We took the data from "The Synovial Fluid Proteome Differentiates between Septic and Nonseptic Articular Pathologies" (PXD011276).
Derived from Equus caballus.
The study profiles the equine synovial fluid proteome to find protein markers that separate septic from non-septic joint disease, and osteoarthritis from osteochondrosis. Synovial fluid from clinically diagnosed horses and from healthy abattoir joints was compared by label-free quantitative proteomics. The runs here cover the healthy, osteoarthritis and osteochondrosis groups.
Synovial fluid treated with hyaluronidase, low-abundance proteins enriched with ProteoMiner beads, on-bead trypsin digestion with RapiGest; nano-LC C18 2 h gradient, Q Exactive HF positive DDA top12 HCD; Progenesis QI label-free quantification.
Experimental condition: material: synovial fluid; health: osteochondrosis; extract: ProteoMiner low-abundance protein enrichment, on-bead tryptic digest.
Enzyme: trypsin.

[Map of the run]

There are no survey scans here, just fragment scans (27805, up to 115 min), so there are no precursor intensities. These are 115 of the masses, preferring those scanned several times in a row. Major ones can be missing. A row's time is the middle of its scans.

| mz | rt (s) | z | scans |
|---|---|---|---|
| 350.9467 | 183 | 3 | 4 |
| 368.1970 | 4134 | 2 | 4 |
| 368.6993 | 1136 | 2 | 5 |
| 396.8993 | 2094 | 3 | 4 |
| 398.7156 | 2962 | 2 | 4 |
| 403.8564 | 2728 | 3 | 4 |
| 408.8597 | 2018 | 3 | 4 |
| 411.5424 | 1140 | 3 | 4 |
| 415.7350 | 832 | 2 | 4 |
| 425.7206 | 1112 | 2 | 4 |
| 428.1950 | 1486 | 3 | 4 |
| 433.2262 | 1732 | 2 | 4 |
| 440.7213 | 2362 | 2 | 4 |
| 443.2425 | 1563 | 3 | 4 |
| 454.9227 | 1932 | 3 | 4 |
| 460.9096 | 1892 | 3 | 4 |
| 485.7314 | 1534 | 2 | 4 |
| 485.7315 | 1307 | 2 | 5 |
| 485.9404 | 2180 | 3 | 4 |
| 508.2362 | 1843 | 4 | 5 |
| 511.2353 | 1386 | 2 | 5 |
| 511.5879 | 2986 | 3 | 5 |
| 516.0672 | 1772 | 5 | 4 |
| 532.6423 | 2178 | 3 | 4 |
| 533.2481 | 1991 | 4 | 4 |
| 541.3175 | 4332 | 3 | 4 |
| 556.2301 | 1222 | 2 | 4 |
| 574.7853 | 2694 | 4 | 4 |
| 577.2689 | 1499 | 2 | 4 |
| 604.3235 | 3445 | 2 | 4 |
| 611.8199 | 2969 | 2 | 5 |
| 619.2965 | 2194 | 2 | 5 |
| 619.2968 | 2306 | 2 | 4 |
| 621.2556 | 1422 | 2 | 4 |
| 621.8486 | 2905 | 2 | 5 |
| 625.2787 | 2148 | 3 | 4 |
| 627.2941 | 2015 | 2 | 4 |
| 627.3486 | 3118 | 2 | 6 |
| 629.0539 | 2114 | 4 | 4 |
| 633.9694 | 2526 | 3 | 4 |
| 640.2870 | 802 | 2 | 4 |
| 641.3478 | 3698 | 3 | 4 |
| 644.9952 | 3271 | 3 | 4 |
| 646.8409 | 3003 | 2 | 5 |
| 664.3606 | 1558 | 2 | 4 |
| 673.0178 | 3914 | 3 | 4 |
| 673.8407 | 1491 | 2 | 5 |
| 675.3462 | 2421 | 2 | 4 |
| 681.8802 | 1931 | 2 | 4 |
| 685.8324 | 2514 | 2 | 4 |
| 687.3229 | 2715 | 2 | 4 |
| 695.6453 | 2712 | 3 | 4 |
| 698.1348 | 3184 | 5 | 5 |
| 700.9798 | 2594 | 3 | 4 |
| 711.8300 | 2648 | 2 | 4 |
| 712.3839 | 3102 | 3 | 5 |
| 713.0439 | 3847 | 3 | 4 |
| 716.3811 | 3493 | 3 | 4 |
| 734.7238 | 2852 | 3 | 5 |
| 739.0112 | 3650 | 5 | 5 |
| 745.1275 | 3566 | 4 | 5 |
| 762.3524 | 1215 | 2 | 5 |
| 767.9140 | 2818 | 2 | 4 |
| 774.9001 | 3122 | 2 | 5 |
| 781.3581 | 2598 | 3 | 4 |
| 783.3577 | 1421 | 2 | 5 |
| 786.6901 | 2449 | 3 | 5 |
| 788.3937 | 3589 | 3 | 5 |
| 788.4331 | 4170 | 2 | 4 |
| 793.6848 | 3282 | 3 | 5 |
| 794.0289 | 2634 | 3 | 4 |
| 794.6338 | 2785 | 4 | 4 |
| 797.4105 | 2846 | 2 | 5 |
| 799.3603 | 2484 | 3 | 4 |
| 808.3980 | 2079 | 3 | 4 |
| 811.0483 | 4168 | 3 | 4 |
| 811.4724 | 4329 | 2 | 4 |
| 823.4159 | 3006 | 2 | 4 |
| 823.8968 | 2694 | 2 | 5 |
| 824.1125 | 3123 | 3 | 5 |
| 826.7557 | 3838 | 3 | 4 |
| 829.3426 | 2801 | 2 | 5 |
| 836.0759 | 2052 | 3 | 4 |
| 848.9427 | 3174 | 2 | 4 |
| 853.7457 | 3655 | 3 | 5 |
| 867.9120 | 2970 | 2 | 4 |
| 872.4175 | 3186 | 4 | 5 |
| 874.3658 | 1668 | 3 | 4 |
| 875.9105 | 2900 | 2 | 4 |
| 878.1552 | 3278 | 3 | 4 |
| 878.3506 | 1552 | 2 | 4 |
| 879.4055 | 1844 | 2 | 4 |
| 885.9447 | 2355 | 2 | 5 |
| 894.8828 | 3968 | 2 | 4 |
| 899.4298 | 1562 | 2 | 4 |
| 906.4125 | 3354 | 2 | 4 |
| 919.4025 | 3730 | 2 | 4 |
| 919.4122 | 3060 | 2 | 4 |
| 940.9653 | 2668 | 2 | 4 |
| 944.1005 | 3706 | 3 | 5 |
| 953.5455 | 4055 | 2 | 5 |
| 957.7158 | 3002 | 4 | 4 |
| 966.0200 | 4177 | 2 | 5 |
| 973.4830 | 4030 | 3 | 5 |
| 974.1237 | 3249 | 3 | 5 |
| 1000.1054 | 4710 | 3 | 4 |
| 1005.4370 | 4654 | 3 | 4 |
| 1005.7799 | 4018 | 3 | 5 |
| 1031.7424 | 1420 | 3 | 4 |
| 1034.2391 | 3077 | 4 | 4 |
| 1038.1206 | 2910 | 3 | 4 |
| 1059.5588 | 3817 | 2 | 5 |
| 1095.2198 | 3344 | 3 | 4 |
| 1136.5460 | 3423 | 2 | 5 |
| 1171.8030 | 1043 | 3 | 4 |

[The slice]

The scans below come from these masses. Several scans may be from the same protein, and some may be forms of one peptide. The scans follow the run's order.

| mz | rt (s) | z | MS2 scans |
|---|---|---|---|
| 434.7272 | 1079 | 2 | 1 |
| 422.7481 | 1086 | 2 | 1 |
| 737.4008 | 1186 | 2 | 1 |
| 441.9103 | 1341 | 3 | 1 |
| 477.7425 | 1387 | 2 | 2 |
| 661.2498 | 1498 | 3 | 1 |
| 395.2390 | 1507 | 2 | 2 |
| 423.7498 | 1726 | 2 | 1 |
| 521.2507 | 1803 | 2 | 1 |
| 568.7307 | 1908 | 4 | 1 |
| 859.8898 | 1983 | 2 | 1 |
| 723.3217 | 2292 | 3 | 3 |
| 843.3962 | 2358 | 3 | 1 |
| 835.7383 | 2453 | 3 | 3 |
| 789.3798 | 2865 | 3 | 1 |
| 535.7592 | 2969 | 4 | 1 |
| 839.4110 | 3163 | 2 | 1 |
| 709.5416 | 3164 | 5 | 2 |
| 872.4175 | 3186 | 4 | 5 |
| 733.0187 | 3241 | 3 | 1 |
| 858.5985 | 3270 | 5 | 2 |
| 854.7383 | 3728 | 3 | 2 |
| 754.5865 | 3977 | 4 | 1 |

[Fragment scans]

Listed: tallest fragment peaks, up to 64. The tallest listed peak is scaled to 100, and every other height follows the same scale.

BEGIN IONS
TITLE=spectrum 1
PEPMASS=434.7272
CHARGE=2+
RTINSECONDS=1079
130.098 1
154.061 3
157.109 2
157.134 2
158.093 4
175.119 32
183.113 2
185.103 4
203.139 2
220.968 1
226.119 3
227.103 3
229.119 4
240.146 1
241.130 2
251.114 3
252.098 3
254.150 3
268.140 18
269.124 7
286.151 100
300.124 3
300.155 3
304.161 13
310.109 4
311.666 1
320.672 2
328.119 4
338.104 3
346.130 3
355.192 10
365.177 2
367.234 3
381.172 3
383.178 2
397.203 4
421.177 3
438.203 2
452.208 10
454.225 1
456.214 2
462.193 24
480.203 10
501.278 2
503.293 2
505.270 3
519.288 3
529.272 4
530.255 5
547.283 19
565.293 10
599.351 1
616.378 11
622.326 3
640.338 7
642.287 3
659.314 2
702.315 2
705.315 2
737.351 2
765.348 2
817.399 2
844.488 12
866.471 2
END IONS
Labelled peaks:
175.119  y1
328.119  y2
456.214  y3
640.338  y5
320.672  y5²⁺
229.119  b2
300.155  b3
157.109  y1-H2O
158.093  y1-NH3
310.109  y2-H2O
438.203  y3-H2O
622.326  y5-H2O
311.666  y5-H2O²⁺
737.351  y6-H2O
Proposed peptides:
1. LDALKER plus an aluminium ion in place of three protons (+23.958 Da), site not determined - very likely, 90%

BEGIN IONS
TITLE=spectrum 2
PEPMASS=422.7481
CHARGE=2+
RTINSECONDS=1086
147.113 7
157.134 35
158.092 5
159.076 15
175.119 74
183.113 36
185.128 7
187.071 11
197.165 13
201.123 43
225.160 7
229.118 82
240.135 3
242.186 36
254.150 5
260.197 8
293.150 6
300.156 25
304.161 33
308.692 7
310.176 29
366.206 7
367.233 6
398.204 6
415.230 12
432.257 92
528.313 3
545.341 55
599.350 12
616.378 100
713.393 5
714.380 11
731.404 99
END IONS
Against scan 1, the neutral mass is about 23.96 Da lighter. Shared peaks include that scan's b2, b3 and y1. Shifted by that mass, divided by the ion's charge: scan 1's y2 to 304.161, y3 to 432.257, y5 to 616.378, y5²⁺ to 308.692.
Labelled peaks:
175.119  y1
304.161  y2
432.257  y3
545.341  y4
616.378  y5
308.692  y5²⁺
731.404  y6
366.206  y6²⁺
229.118  b2
300.156  b3
158.092  y1-NH3
415.230  y3-NH3
528.313  y4-NH3
599.350  y5-NH3
713.393  y6-H2O
714.380  y6-NH3
201.123  a2
157.134  internal AL-CO
159.076  internal DA-CO
185.128  internal AL
187.071  internal DA
242.186  internal LK
Proposed peptides:
1. LDALKER - near certain, 99%

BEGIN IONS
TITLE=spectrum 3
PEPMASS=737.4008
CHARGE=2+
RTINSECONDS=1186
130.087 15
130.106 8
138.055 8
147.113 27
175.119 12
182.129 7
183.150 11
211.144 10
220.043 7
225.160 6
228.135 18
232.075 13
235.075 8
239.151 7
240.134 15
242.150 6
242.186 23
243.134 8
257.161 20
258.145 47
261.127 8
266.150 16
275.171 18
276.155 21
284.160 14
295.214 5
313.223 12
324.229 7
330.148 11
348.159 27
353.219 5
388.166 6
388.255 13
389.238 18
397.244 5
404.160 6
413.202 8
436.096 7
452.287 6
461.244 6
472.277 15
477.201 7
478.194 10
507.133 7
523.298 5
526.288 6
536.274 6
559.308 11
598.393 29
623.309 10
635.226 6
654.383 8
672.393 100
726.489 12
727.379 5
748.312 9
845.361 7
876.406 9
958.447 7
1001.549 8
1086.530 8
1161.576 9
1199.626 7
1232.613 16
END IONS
Labelled peaks:
147.113  y1
275.171  y2
388.255  y3
598.393  y5
726.489  y6
1001.549  y8
1161.576  y9
1232.613  y10
242.186  b2
313.223  b3
748.312  b6
876.406  b7
1199.626  b10
130.087  y1-NH3
257.161  y2-H2O
258.145  y2-NH3
225.160  b2-NH3
295.214  b3-H2O
324.229  internal PLL
404.160  internal C(cam)DK
436.096  internal C(cam)C(cam)D
452.287  internal PLLQ
507.133  internal AC(cam)C(cam)D
Proposed peptides:
1. LKAC(cam)C(cam)DKPLLQK - near certain, 99%

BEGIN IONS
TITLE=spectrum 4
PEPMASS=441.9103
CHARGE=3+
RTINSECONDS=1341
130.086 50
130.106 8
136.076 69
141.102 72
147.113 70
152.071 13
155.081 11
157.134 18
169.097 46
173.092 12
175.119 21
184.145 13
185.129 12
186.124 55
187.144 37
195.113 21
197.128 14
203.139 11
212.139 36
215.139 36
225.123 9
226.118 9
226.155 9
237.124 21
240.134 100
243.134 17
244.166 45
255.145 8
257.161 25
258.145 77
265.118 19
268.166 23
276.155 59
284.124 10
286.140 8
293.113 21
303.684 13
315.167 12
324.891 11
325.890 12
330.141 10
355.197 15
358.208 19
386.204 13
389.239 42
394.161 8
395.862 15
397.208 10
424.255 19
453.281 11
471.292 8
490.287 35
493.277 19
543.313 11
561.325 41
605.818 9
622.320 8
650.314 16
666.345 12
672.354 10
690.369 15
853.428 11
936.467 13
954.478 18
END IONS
Labelled peaks:
147.113  y1
276.155  y2
389.239  y3
490.287  y4
561.325  y5
690.369  y6
853.428  y7
954.478  y8
471.292  b4
130.086  y1-NH3
258.145  y2-H2O
543.313  y5-H2O
672.354  y6-H2O
936.467  y8-H2O
453.281  b4-H2O
394.161  internal TYE
136.076  immonium Y
Proposed peptides:
1. (cam)-IAKTYEATLEK - toss-up, 50%
2. IAK(cam)TYEATLEK - toss-up, 40%

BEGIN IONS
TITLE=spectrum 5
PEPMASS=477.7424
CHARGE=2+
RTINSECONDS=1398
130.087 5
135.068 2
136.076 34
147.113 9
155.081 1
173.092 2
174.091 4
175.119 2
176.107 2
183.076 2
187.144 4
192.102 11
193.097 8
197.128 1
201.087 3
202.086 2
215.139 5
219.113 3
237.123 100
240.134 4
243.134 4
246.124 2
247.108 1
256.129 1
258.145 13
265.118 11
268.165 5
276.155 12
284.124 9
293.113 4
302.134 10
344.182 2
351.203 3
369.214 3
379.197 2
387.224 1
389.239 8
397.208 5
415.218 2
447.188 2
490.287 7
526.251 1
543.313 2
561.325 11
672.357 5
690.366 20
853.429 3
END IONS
Labelled peaks:
147.113  y1
276.155  y2
389.239  y3
490.287  y4
561.325  y5
690.366  y6
853.429  y7
265.118  b2
130.087  y1-NH3
258.145  y2-H2O
543.313  y5-H2O
672.357  y6-H2O
247.108  b2-H2O
447.188  b4-H2O
237.123  a2
155.081  internal AT-H2O
173.092  internal AT
183.076  internal EA-H2O
187.144  internal TL-CO
197.128  internal TL-H2O
201.087  internal EA
215.139  internal TL
243.134  internal LE
284.124  internal EAT-H2O
293.113  internal YE
302.134  internal EAT
344.182  internal TLE
415.218  internal EATL
136.076  immonium Y
Proposed peptides:
1. TYEATLEK - near certain, 99%

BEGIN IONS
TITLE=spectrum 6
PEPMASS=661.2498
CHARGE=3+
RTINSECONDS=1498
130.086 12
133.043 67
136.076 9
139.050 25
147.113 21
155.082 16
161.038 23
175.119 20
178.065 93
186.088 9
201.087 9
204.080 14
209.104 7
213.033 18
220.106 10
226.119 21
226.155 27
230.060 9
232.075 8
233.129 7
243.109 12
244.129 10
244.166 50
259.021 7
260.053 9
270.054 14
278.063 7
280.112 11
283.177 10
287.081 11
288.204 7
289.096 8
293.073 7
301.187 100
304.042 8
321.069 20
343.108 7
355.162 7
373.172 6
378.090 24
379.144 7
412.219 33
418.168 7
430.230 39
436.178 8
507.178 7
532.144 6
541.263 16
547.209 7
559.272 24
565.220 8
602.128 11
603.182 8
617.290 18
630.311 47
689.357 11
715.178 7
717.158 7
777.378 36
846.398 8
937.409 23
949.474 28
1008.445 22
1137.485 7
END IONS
Labelled peaks:
147.113  y1
244.166  y2
301.187  y3
430.230  y4
559.272  y5
630.311  y6
777.378  y7
937.409  y8
1008.445  y9
1137.485  y10
321.069  b2
378.090  b3
602.128  b5
717.158  b6
603.182  b10²⁺
130.086  y1-NH3
226.155  y2-H2O
283.177  y3-H2O
412.219  y4-H2O
541.263  y5-H2O
133.043  a1
293.073  a2
155.082  internal GP
201.087  internal EA
204.080  internal AC(cam)-CO
232.075  internal AC(cam)
244.129  internal DK
289.096  internal C(cam)GA
355.162  internal DKE-H2O
373.172  internal DKE
379.144  internal AC(cam)F
Proposed peptides:
1. C(cam)C(cam)GAEDKEAC(cam)FAEEGPK + an aluminium ion in place of three protons (+23.958 Da) (site open) - very likely, 90%

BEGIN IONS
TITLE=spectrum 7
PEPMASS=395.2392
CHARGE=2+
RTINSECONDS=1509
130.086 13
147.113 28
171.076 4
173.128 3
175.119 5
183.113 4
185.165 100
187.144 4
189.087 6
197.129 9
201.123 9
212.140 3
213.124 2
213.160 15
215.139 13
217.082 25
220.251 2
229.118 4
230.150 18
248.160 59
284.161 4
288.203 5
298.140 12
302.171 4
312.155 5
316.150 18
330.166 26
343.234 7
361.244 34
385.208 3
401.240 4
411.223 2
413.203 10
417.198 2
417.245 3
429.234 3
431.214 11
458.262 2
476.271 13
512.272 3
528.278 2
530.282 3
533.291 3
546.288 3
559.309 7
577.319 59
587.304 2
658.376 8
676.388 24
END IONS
Labelled peaks:
147.113  y1
248.160  y2
361.244  y3
476.271  y4
577.319  y5
676.388  y6
213.160  b2
429.234  b4
130.086  y1-NH3
230.150  y2-H2O
343.234  y3-H2O
458.262  y4-H2O
559.309  y5-H2O
658.376  y6-H2O
411.223  b4-H2O
185.165  a2
401.240  a4
173.128  internal VT-CO
183.113  internal VT-H2O
187.144  internal LT-CO
189.087  internal TD-CO
197.129  internal LT-H2O
201.123  internal VT
215.139  internal LT
217.082  internal TD
229.118  internal DL
298.140  internal VTD-H2O
312.155  internal TDL-H2O
316.150  internal VTD
330.166  internal TDL
431.214  internal TDLT
Proposed peptides:
1. IVTDLTK - toss-up, 50%
2. LVTDLTK - toss-up, 50%

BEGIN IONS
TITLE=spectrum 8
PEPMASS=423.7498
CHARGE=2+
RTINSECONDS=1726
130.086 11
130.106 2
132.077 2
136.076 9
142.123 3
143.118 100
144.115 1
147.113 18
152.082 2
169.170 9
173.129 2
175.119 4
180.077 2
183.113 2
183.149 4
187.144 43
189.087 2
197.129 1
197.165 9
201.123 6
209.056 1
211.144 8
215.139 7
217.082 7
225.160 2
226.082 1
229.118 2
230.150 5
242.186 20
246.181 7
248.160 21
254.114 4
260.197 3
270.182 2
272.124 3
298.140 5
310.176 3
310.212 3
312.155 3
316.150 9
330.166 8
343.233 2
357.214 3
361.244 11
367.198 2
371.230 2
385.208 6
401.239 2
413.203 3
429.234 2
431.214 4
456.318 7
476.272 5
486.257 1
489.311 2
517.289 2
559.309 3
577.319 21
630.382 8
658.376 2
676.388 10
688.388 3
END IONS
Labelled peaks:
147.113  y1
248.160  y2
361.244  y3
476.272  y4
577.319  y5
676.388  y6
270.182  b2
371.230  b3
486.257  b4
130.086  y1-NH3
230.150  y2-H2O
559.309  y5-H2O
658.376  y6-H2O
143.118  a1
242.186  a2
343.233  a3
173.129  internal VT-CO
183.113  internal VT-H2O
187.144  internal LT-CO
189.087  internal TD-CO
197.129  internal LT-H2O
201.123  internal VT
215.139  internal LT
217.082  internal TD
229.118  internal DL
298.140  internal VTD-H2O
312.155  internal TDL-H2O
316.150  internal VTD
330.166  internal TDL
429.234  internal VTDL
431.214  internal TDLT
Proposed peptides:
1. (cam)-IVTDLTK - toss-up, 45%
2. (cam)-LVTDLTK - toss-up, 45%

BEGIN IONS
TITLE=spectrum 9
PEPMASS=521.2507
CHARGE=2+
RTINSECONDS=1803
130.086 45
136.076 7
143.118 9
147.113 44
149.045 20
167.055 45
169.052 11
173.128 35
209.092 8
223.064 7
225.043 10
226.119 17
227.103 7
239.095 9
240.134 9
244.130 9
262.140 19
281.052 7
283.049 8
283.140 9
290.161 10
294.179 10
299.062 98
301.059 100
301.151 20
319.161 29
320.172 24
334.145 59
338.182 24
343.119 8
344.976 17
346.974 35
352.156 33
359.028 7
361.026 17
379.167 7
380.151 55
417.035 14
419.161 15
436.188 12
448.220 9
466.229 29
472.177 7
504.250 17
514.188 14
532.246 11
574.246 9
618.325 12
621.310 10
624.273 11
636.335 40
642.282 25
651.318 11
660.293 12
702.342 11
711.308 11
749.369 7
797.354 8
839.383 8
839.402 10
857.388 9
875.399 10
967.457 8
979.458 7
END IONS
Labelled peaks: no ion series assigned
Proposed peptides: unidentified

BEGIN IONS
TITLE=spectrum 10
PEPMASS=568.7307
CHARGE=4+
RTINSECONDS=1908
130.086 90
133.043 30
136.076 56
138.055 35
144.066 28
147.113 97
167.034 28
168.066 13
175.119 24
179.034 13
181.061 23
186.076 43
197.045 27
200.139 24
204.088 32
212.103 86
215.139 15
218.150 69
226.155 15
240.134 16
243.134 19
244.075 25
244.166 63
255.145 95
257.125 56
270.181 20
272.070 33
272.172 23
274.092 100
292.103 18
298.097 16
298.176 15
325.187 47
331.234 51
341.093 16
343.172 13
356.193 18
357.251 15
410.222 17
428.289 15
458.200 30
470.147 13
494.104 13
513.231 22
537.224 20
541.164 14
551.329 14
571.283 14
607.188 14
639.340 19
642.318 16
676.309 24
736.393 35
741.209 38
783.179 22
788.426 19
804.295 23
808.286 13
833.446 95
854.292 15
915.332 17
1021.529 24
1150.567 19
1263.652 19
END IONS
Labelled peaks:
147.113  y1
218.150  y2
331.234  y3
788.426  y7
783.179  b6
130.086  y1-NH3
200.139  y2-H2O
133.043  immonium C(cam)
Proposed peptides:
1. EC(cam)C(cam)HGDLLEC(cam)ADDRADLAK and an aluminium ion in place of three protons (+23.958 Da), position not fixed by the fragments - toss-up, 40%

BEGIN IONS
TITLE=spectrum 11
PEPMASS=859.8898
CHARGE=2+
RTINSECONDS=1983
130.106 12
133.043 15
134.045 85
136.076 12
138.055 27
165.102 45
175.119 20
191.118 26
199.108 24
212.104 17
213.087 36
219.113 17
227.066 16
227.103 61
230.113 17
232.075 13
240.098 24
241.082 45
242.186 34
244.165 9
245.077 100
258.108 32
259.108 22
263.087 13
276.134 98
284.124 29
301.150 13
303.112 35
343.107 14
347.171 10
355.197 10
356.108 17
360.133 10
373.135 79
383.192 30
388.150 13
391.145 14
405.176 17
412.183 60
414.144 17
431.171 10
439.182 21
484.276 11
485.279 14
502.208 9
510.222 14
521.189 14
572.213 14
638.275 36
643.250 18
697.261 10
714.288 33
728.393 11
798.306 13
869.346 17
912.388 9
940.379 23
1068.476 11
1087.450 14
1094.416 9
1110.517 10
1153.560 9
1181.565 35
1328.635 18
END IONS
Labelled peaks:
134.045  y1
263.087  y2
391.145  y3
242.186  b2
1110.517  b10
1181.565  b11
1328.635  b12
245.077  y2-H2O
373.135  y3-H2O
521.189  y4-NH3
1153.560  a11
284.124  internal PDA
303.112  internal C(cam)AA
347.171  internal AFQ
355.197  internal KPE
360.133  internal AQC(cam)
405.176  internal FQE
412.183  internal PDAQ
431.171  internal AQC(cam)A
439.182  internal PEPD
510.222  internal PEPDA
572.213  internal PDAQC(cam)
638.275  internal PEPDAQ
643.250  internal PDAQC(cam)A
133.043  immonium C(cam)
Proposed peptides:
1. LKPEPDAQC(cam)AAFQED - very likely, 85%

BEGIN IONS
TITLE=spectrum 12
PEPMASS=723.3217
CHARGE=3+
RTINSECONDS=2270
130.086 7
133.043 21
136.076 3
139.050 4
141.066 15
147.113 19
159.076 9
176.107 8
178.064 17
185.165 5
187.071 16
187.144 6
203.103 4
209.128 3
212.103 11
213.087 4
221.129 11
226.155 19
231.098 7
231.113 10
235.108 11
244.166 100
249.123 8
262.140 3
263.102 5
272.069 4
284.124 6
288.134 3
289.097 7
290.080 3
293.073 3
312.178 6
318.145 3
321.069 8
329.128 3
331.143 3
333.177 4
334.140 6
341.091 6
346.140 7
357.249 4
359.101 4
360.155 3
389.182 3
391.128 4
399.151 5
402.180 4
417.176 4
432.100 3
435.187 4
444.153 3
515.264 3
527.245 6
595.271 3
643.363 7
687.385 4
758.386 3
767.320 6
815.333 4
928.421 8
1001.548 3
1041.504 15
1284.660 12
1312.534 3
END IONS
Labelled peaks:
147.113  y1
244.166  y2
357.249  y3
687.385  y6
1001.548  y9
1284.660  y12
187.071  b2
334.140  b3
435.187  b4
130.086  y1-NH3
226.155  y2-H2O
417.176  b4-H2O
159.076  a2
284.124  internal PAD
289.097  internal AGC(cam)
329.128  internal C(cam)PA
331.143  internal GC(cam)L
391.128  internal TEC(cam)
399.151  internal PADD
402.180  internal AGC(cam)L
444.153  internal C(cam)PAD
527.245  internal PADDK
133.043  immonium C(cam)
Proposed peptides:
1. ADFTEC(cam)C(cam)PADDKAGC(cam)LIPK - near certain, 99%

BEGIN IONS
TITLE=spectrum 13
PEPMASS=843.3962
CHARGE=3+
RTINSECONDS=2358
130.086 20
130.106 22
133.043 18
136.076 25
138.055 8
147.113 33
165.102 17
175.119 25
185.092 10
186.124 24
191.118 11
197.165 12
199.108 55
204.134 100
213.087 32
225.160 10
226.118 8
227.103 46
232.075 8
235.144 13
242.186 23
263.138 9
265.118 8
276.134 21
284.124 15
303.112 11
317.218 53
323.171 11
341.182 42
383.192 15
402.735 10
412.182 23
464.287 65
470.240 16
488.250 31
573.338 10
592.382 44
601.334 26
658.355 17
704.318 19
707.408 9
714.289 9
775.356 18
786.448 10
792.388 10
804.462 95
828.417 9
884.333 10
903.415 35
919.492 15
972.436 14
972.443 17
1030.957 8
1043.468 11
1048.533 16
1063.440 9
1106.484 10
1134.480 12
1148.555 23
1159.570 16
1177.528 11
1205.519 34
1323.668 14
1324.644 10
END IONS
Labelled peaks:
147.113  y1
204.134  y2
317.218  y3
464.287  y4
592.382  y5
707.408  y6
804.462  y7
402.735  y7²⁺
919.492  y8
1048.533  y9
1323.668  y11
1030.957  y18²⁺
242.186  b2
704.318  b6
775.356  b7
903.415  b8
1063.440  b9
1134.480  b10
1205.519  b11
1106.484  b19²⁺
130.086  y1-NH3
186.124  y2-H2O
786.448  y7-H2O
1159.570  y10-NH3
225.160  b2-NH3
1177.528  a11
185.092  internal DP-CO
199.108  internal PE-CO
213.087  internal DP
227.103  internal PE
232.075  internal C(cam)A
276.134  internal FQ
303.112  internal C(cam)AA
341.182  internal PDK
488.250  internal PDKF
601.334  internal PDKFL
658.355  internal PDKFLG
133.043  immonium C(cam)
Proposed peptides:
1. LKPEPDAQC(cam)AAFQEDPDKFLGK and an aluminium ion in place of three protons (+23.958 Da), position not fixed by the fragments - very likely, 90%

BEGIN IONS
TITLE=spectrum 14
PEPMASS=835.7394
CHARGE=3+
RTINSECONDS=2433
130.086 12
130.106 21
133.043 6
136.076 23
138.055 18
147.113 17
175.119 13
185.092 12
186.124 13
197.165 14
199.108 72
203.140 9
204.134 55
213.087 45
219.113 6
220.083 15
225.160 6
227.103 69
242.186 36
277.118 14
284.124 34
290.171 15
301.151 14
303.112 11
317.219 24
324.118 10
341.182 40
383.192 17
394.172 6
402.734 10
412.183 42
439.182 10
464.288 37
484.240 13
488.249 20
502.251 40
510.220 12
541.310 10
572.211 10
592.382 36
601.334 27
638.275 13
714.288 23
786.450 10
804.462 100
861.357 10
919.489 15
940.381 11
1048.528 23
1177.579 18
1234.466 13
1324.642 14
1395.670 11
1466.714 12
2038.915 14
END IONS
Compared with scan 13, the neutral mass is about 22.97 Da lighter. Shared peaks include that scan's y2, y3, y4, y5, y7, y7²⁺, y8 and y9.
Labelled peaks:
147.113  y1
204.134  y2
317.219  y3
464.288  y4
592.382  y5
804.462  y7
402.734  y7²⁺
919.489  y8
1048.528  y9
1177.579  y10
1324.642  y11
1395.670  y12
1466.714  y13
242.186  b2
130.086  y1-NH3
186.124  y2-H2O
786.450  y7-H2O
225.160  b2-NH3
284.124  internal PDA
303.112  internal C(cam)AA
341.182  internal PDK
412.183  internal PDAQ
439.182  internal PEPD
488.249  internal PDKF
510.220  internal PEPDA
572.211  internal PDAQC(cam)
601.334  internal PDKFL
638.275  internal PEPDAQ
133.043  immonium C(cam)
Proposed peptides:
1. LKPEPDAQC(cam)AAFQ(deam)EDPDKFLGK - near certain, 99%

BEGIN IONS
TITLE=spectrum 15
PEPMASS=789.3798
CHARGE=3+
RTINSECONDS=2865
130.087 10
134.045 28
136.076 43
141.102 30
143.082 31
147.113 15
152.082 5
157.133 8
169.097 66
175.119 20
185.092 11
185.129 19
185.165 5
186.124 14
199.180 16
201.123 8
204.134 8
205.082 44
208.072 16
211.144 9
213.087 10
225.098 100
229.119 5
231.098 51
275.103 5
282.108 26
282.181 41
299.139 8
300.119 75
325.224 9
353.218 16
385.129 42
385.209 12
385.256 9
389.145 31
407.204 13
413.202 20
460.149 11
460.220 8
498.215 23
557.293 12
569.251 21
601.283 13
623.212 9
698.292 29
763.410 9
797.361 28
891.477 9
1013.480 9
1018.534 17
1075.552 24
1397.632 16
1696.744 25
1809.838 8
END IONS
Labelled peaks:
134.045  y1
205.082  y2
557.293  y6
225.098  b2
385.129  b3
498.215  b4
569.251  b5
698.292  b6
797.361  b7
1397.632  b12
1696.744  b15
1809.838  b16
282.108  internal PSD-H2O
282.181  internal LPA
300.119  internal PSD
353.218  internal PALA
413.202  internal DLPS
Proposed peptides:
1. SHC(cam)IAEVKEDDLPSDLPALAAD - near certain, 99%

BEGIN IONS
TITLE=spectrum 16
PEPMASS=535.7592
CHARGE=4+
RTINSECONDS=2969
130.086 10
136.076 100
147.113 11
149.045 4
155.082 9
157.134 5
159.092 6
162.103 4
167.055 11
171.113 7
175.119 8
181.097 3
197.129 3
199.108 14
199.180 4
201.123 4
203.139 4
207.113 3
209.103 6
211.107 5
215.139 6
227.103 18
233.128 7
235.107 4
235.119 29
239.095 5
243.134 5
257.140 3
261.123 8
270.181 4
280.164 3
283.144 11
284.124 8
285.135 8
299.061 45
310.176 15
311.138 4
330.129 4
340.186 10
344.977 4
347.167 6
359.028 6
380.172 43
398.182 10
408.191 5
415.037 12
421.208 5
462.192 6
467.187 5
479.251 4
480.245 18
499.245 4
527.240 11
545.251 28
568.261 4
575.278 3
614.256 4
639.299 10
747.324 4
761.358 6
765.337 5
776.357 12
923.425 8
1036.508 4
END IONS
Labelled peaks:
147.113  y1
310.176  y2
568.261  y4
639.299  y5
776.357  y6
923.425  y7
1036.508  y8
235.119  b2
398.182  b3
545.251  b4
765.337  b6
130.086  y1-NH3
421.208  y3-H2O
211.107  y3-H2O²⁺
380.172  b3-H2O
527.240  b4-H2O
747.324  b6-H2O
155.082  internal GP
199.108  internal PE-CO
209.103  internal HA
215.139  internal EL-CO
227.103  internal PE
233.128  internal PY-CO
243.134  internal EL
257.140  internal FH-CO
261.123  internal PY
283.144  internal YF-CO
284.124  internal GPE
285.135  internal FH
311.138  internal YF
330.129  internal AEE
340.186  internal PEL
408.191  internal PYF
467.187  internal HAEE
136.076  immonium Y
Proposed peptides:
1. HPYFYGPELLFHAEEYK - near certain, 99%

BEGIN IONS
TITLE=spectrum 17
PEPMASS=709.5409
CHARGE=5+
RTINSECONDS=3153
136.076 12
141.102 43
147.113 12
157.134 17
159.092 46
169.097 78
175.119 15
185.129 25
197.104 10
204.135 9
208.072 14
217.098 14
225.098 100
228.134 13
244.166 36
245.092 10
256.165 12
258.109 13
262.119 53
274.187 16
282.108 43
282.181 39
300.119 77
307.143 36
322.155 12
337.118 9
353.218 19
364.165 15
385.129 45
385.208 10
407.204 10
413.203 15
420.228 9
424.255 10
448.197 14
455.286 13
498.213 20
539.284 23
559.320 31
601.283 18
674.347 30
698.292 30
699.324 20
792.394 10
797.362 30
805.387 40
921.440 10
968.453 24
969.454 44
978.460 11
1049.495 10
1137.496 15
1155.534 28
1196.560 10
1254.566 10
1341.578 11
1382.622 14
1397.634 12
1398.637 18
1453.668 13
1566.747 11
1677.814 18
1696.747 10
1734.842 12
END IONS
Compared with scan 15, the neutral mass is about 1177.55 Da heavier. Recurring here: scan 15's b2, b3, b4, b6, b7, b12 and b15. Shifted by that mass: that scan's y2 to 1382.622 (y11 here), y6 to 1734.842 (y15 here).
Labelled peaks:
147.113  y1
307.143  y2
420.228  y3
792.394  y6
978.460  y7
1049.495  y8
1196.560  y9
1382.622  y11
1453.668  y12
1566.747  y13
1734.842  y15
225.098  b2
385.129  b3
498.213  b4
698.292  b6
797.362  b7
1397.634  b12
699.324  b12²⁺
1696.747  b15
197.104  a2
256.165  internal ALA
258.109  internal AAD
282.108  internal PSD-H2O
282.181  internal LPA
300.119  internal PSD
353.218  internal PALA
413.203  internal DLPS
424.255  internal PALAA
539.284  internal PALAAD
1398.637  b12 M+1
Proposed peptides:
1. SHC(cam)IAEVKEDDLPSDLPALAADFAE(cam)DKEIC(cam)K - toss-up, 60%
2. SHC(cam)IAEVKEDDLPSDLPALAADFAEDKE(cam)IC(cam)K - long shot, 5%
3. SHC(cam)IAEVKEDDLPSDLPALAADFAEDK(cam)EIC(cam)K - long shot, 5%

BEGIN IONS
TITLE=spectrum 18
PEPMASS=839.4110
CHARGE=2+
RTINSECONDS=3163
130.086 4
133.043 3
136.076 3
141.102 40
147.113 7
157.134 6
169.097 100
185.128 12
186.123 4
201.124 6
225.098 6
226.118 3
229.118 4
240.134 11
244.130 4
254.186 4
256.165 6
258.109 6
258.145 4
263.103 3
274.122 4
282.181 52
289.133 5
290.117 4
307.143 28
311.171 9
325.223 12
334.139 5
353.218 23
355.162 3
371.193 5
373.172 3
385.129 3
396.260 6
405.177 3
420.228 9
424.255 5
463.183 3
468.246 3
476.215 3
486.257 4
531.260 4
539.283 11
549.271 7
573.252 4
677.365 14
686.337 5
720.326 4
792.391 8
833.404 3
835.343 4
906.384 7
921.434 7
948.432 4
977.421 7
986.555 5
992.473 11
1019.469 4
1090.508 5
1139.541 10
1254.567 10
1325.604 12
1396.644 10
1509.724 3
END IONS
Labelled peaks:
147.113  y1
307.143  y2
420.228  y3
549.271  y4
677.365  y5
792.391  y6
921.434  y7
992.473  y8
1139.541  y9
1254.567  y10
1325.604  y11
1396.644  y12
1509.724  y13
169.097  b2
282.181  b3
353.218  b4
424.255  b5
539.283  b6
130.086  y1-NH3
289.133  y2-H2O
290.117  y2-NH3
531.260  y4-H2O
141.102  a2
254.186  a3
325.223  a4
396.260  a5
157.134  internal AL-CO
185.128  internal AL
240.134  internal KE-H2O
244.130  internal DK
256.165  internal ALA
258.109  internal AAD
258.145  internal KE
263.103  internal DF
274.122  internal IC(cam)
334.139  internal ADF
355.162  internal EDK-H2O
371.193  internal LAAD
373.172  internal EDK
405.177  internal AADF
463.183  internal DFAE
486.257  internal DKEI
133.043  immonium C(cam)
Proposed peptides:
1. PALAADFAEDKEIC(cam)K - near certain, 99%

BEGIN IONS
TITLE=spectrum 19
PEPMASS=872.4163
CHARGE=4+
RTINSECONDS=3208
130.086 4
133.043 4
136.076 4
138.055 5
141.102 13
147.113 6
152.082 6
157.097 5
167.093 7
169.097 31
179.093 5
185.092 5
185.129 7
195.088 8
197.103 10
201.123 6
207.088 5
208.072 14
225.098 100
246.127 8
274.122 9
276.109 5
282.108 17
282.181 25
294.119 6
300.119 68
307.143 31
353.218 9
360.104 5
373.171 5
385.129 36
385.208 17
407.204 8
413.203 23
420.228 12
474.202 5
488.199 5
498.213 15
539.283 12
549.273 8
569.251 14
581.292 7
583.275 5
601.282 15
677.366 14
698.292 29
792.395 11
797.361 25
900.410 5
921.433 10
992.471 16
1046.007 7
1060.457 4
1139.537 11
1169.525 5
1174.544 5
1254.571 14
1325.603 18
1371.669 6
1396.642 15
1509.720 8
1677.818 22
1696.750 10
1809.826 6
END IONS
Compared with scan 15, the neutral mass is about 1120.52 Da heavier. The peaks in common include that scan's b2, b3, b4, b5, b6, b7, b15 and b16. Moved by the same mass: that scan's y1 to 1254.571 (y10 here), y2 to 1325.603 (y11 here), y6 to 1677.818 (y15 here).
Labelled peaks:
147.113  y1
307.143  y2
420.228  y3
549.273  y4
677.366  y5
792.395  y6
921.433  y7
992.471  y8
1139.537  y9
1254.571  y10
1325.603  y11
1396.642  y12
1509.720  y13
1677.818  y15
225.098  b2
385.129  b3
498.213  b4
569.251  b5
698.292  b6
797.361  b7
1169.525  b10
1696.750  b15
1809.826  b16
1046.007  b19²⁺
130.086  y1-NH3
207.088  b2-H2O
197.103  a2
141.102  internal PA-CO
157.097  internal PS-CO
169.097  internal PA
185.092  internal PS
185.129  internal IA
246.127  internal C(cam)I-CO
274.122  internal C(cam)I
282.108  internal PSD-H2O
282.181  internal LPA
300.119  internal PSD
353.218  internal PALA
360.104  internal EDD
373.171  internal KED
413.203  internal DLPS
474.202  internal C(cam)IAE
488.199  internal KEDD
539.283  internal PALAAD
581.292  internal PSDLPA
133.043  immonium C(cam)
Proposed peptides:
1. SHC(cam)IAEVKEDDLPSDLPALAADFAEDKEIC(cam)K - near certain, 99%

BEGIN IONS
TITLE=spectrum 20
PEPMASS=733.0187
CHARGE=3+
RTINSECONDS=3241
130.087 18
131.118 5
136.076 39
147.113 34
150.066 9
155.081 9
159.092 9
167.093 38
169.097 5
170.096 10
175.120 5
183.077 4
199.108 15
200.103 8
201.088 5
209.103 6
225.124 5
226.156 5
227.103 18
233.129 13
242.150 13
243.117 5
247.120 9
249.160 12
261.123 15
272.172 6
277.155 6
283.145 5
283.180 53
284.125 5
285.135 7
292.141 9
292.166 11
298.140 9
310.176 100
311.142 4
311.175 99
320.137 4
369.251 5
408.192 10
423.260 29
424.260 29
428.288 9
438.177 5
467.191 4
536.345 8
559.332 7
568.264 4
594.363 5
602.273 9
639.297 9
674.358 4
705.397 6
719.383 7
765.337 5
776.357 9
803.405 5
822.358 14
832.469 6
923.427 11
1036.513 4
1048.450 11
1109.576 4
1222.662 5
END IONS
Labelled peaks:
147.113  y1
310.176  y2
568.264  y4
639.297  y5
776.357  y6
923.427  y7
1036.513  y8
292.141  b2
602.273  b4
765.337  b5
822.358  b6
1048.450  b8
130.087  y1-NH3
292.166  y2-H2O
167.093  a1
284.125  internal GPE
408.192  internal PYF
467.191  internal HAEE
136.076  immonium Y
Proposed peptides:
1. (cam)-HPYFYGPELLFHAEEYK - toss-up, 50%
2. H(cam)PYFYGPELLFHAEEYK - long shot, 20%

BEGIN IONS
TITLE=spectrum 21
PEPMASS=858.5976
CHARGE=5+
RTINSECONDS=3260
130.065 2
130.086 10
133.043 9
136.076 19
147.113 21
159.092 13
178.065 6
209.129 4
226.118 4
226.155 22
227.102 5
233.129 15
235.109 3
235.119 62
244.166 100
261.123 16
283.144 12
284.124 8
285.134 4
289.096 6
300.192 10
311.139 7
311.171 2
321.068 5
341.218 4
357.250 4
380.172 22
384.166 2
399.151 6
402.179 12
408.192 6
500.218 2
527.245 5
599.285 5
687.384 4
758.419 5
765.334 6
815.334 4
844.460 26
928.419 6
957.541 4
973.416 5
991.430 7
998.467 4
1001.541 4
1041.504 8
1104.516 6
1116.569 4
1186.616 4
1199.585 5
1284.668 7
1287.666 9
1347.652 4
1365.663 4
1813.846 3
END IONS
Against scan 12, the neutral mass is about 2121.01 Da heavier. The peaks in common include scan 12's y1, y2, y3, y6, y9 and y12.
Labelled peaks:
147.113  y1
244.166  y2
357.250  y3
687.384  y6
758.419  y7
1001.541  y9
1116.569  y10
1284.668  y12
235.119  b2
765.334  b6
991.430  b8
1104.516  b9
130.086  y1-NH3
226.155  y2-H2O
380.172  b3-H2O
527.245  b4-H2O
973.416  b8-H2O
1199.585  b10-H2O
227.102  internal PE
233.129  internal PY-CO
261.123  internal PY
283.144  internal YF-CO
284.124  internal GPE
285.134  internal FH
289.096  internal AGC(cam)
311.139  internal YF
321.068  internal C(cam)C(cam)
399.151  internal PADD
402.179  internal AGC(cam)L
408.192  internal PYF
133.043  immonium C(cam)
136.076  immonium Y
Proposed peptides:
1. HPYFYGPELLFHAEEYKADFTEC(cam)C(cam)PADDKAGC(cam)LIPK - very likely, 90%

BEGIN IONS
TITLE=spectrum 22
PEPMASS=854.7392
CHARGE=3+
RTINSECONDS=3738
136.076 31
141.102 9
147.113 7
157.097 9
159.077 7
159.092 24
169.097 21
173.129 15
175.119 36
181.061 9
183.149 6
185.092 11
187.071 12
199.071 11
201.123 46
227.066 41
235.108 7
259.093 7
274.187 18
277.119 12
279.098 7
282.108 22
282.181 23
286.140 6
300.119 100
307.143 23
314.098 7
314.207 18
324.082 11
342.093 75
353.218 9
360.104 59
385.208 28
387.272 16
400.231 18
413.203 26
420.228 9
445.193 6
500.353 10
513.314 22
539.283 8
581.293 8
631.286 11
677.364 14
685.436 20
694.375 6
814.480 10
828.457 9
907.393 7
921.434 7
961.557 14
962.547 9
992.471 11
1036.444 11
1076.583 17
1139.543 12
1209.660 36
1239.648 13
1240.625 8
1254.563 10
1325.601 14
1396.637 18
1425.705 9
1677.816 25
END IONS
Against scan 18, the neutral mass is about 884.39 Da heavier. The peaks in common include that scan's y3, y5, y7, y8, y9, y10, y11 and y12.
Labelled peaks:
147.113  y1
307.143  y2
420.228  y3
677.364  y5
921.434  y7
992.471  y8
1139.543  y9
1254.563  y10
1325.601  y11
1396.637  y12
1677.816  y15
360.104  b3
227.066  b2-H2O
342.093  b3-H2O
282.108  internal PSD-H2O
282.181  internal LPA
300.119  internal PSD
353.218  internal PALA
413.203  internal DLPS
539.283  internal PALAAD
581.293  internal PSDLPA
Proposed peptides:
1. EDDLPSDLPALAADFAEDKEIC(cam)K - near certain, 99%
Probably mixed in: KNC(cam)DLFEEVGEYDFQNALIVR, charge 3, m/z 853.74; its peaks: y1 175.119, y2 274.187, y3 387.272, y4 500.353, b5 631.286, y6 685.436, b7 907.393, b8 1036.444

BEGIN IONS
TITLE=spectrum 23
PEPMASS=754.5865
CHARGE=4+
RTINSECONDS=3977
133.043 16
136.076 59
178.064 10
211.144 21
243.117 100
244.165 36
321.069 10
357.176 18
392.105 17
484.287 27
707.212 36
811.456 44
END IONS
Labelled peaks:
244.165  y2
811.456  y7
321.069  b2
392.105  b3
707.212  b6
243.117  y4-NH3²⁺
133.043  a1
211.144  internal PL
136.076  immonium Y
Proposed peptides:
1. C(cam)C(cam)AEADPPAC(cam)YATVFDQFTPLVEEPK - toss-up, 60%

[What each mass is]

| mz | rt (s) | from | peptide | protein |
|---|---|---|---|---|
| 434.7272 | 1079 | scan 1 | LDALKER with an aluminium ion in place of three protons (+23.958 Da); the site is not settled | ALB |
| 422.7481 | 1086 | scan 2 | LDALKER | ALB |
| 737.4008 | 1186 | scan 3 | LKAC(cam)C(cam)DKPLLQK | ALB |
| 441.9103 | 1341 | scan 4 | (cam)-IAKTYEATLEK (site uncertain) | ALB |
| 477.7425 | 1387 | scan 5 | TYEATLEK | ALB |
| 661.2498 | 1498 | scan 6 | C(cam)C(cam)GAEDKEAC(cam)FAEEGPK and an aluminium ion in place of three protons (+23.958 Da), position not fixed by the fragments | a variant or close relative of ALB |
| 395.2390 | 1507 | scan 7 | IVTDLTK (I or L uncertain) | ALB |
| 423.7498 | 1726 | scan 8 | (cam)-IVTDLTK (I or L uncertain) | ALB |
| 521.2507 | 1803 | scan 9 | no label | - |
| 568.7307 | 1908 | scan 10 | EC(cam)C(cam)HGDLLEC(cam)ADDRADLAK + an aluminium ion in place of three protons (+23.958 Da) (site open) (only a guess) | ALB, if the peptide is right |
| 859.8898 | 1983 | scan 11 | LKPEPDAQC(cam)AAFQED | ALB |
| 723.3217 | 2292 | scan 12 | ADFTEC(cam)C(cam)PADDKAGC(cam)LIPK | a variant or close relative of ALB |
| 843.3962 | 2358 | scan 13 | LKPEPDAQC(cam)AAFQEDPDKFLGK + an aluminium ion in place of three protons (+23.958 Da) (site open) | ALB |
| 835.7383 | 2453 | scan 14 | LKPEPDAQC(cam)AAFQ(deam)EDPDKFLGK | ALB |
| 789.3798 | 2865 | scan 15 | SHC(cam)IAEVKEDDLPSDLPALAAD | ALB |
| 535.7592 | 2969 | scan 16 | HPYFYGPELLFHAEEYK | ALB |
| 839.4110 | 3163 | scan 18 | PALAADFAEDKEIC(cam)K | ALB |
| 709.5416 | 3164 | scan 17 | SHC(cam)IAEVKEDDLPSDLPALAADFAE(cam)DKEIC(cam)K (uncertain) | ALB, if the peptide is right |
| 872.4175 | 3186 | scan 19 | SHC(cam)IAEVKEDDLPSDLPALAADFAEDKEIC(cam)K | ALB |
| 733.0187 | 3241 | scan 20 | (cam)-HPYFYGPELLFHAEEYK (only a guess) | ALB, if the peptide is right |
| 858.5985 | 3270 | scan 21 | HPYFYGPELLFHAEEYKADFTEC(cam)C(cam)PADDKAGC(cam)LIPK | a variant or close relative of ALB |
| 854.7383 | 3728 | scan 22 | EDDLPSDLPALAADFAEDKEIC(cam)K | ALB |
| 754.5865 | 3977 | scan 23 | C(cam)C(cam)AEADPPAC(cam)YATVFDQFTPLVEEPK (uncertain) | a variant or close relative of ALB, if the peptide is right |

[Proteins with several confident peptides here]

- Scans 1, 2, 3, 4, 5, 6, 7, 8, 11, 12, 13, 14, 15, 16, 18, 19, 21 and 22: 15 peptides of Albumin (ALB, P35747) or of its close relatives. Scans 10, 17, 20 and 23 may belong here too.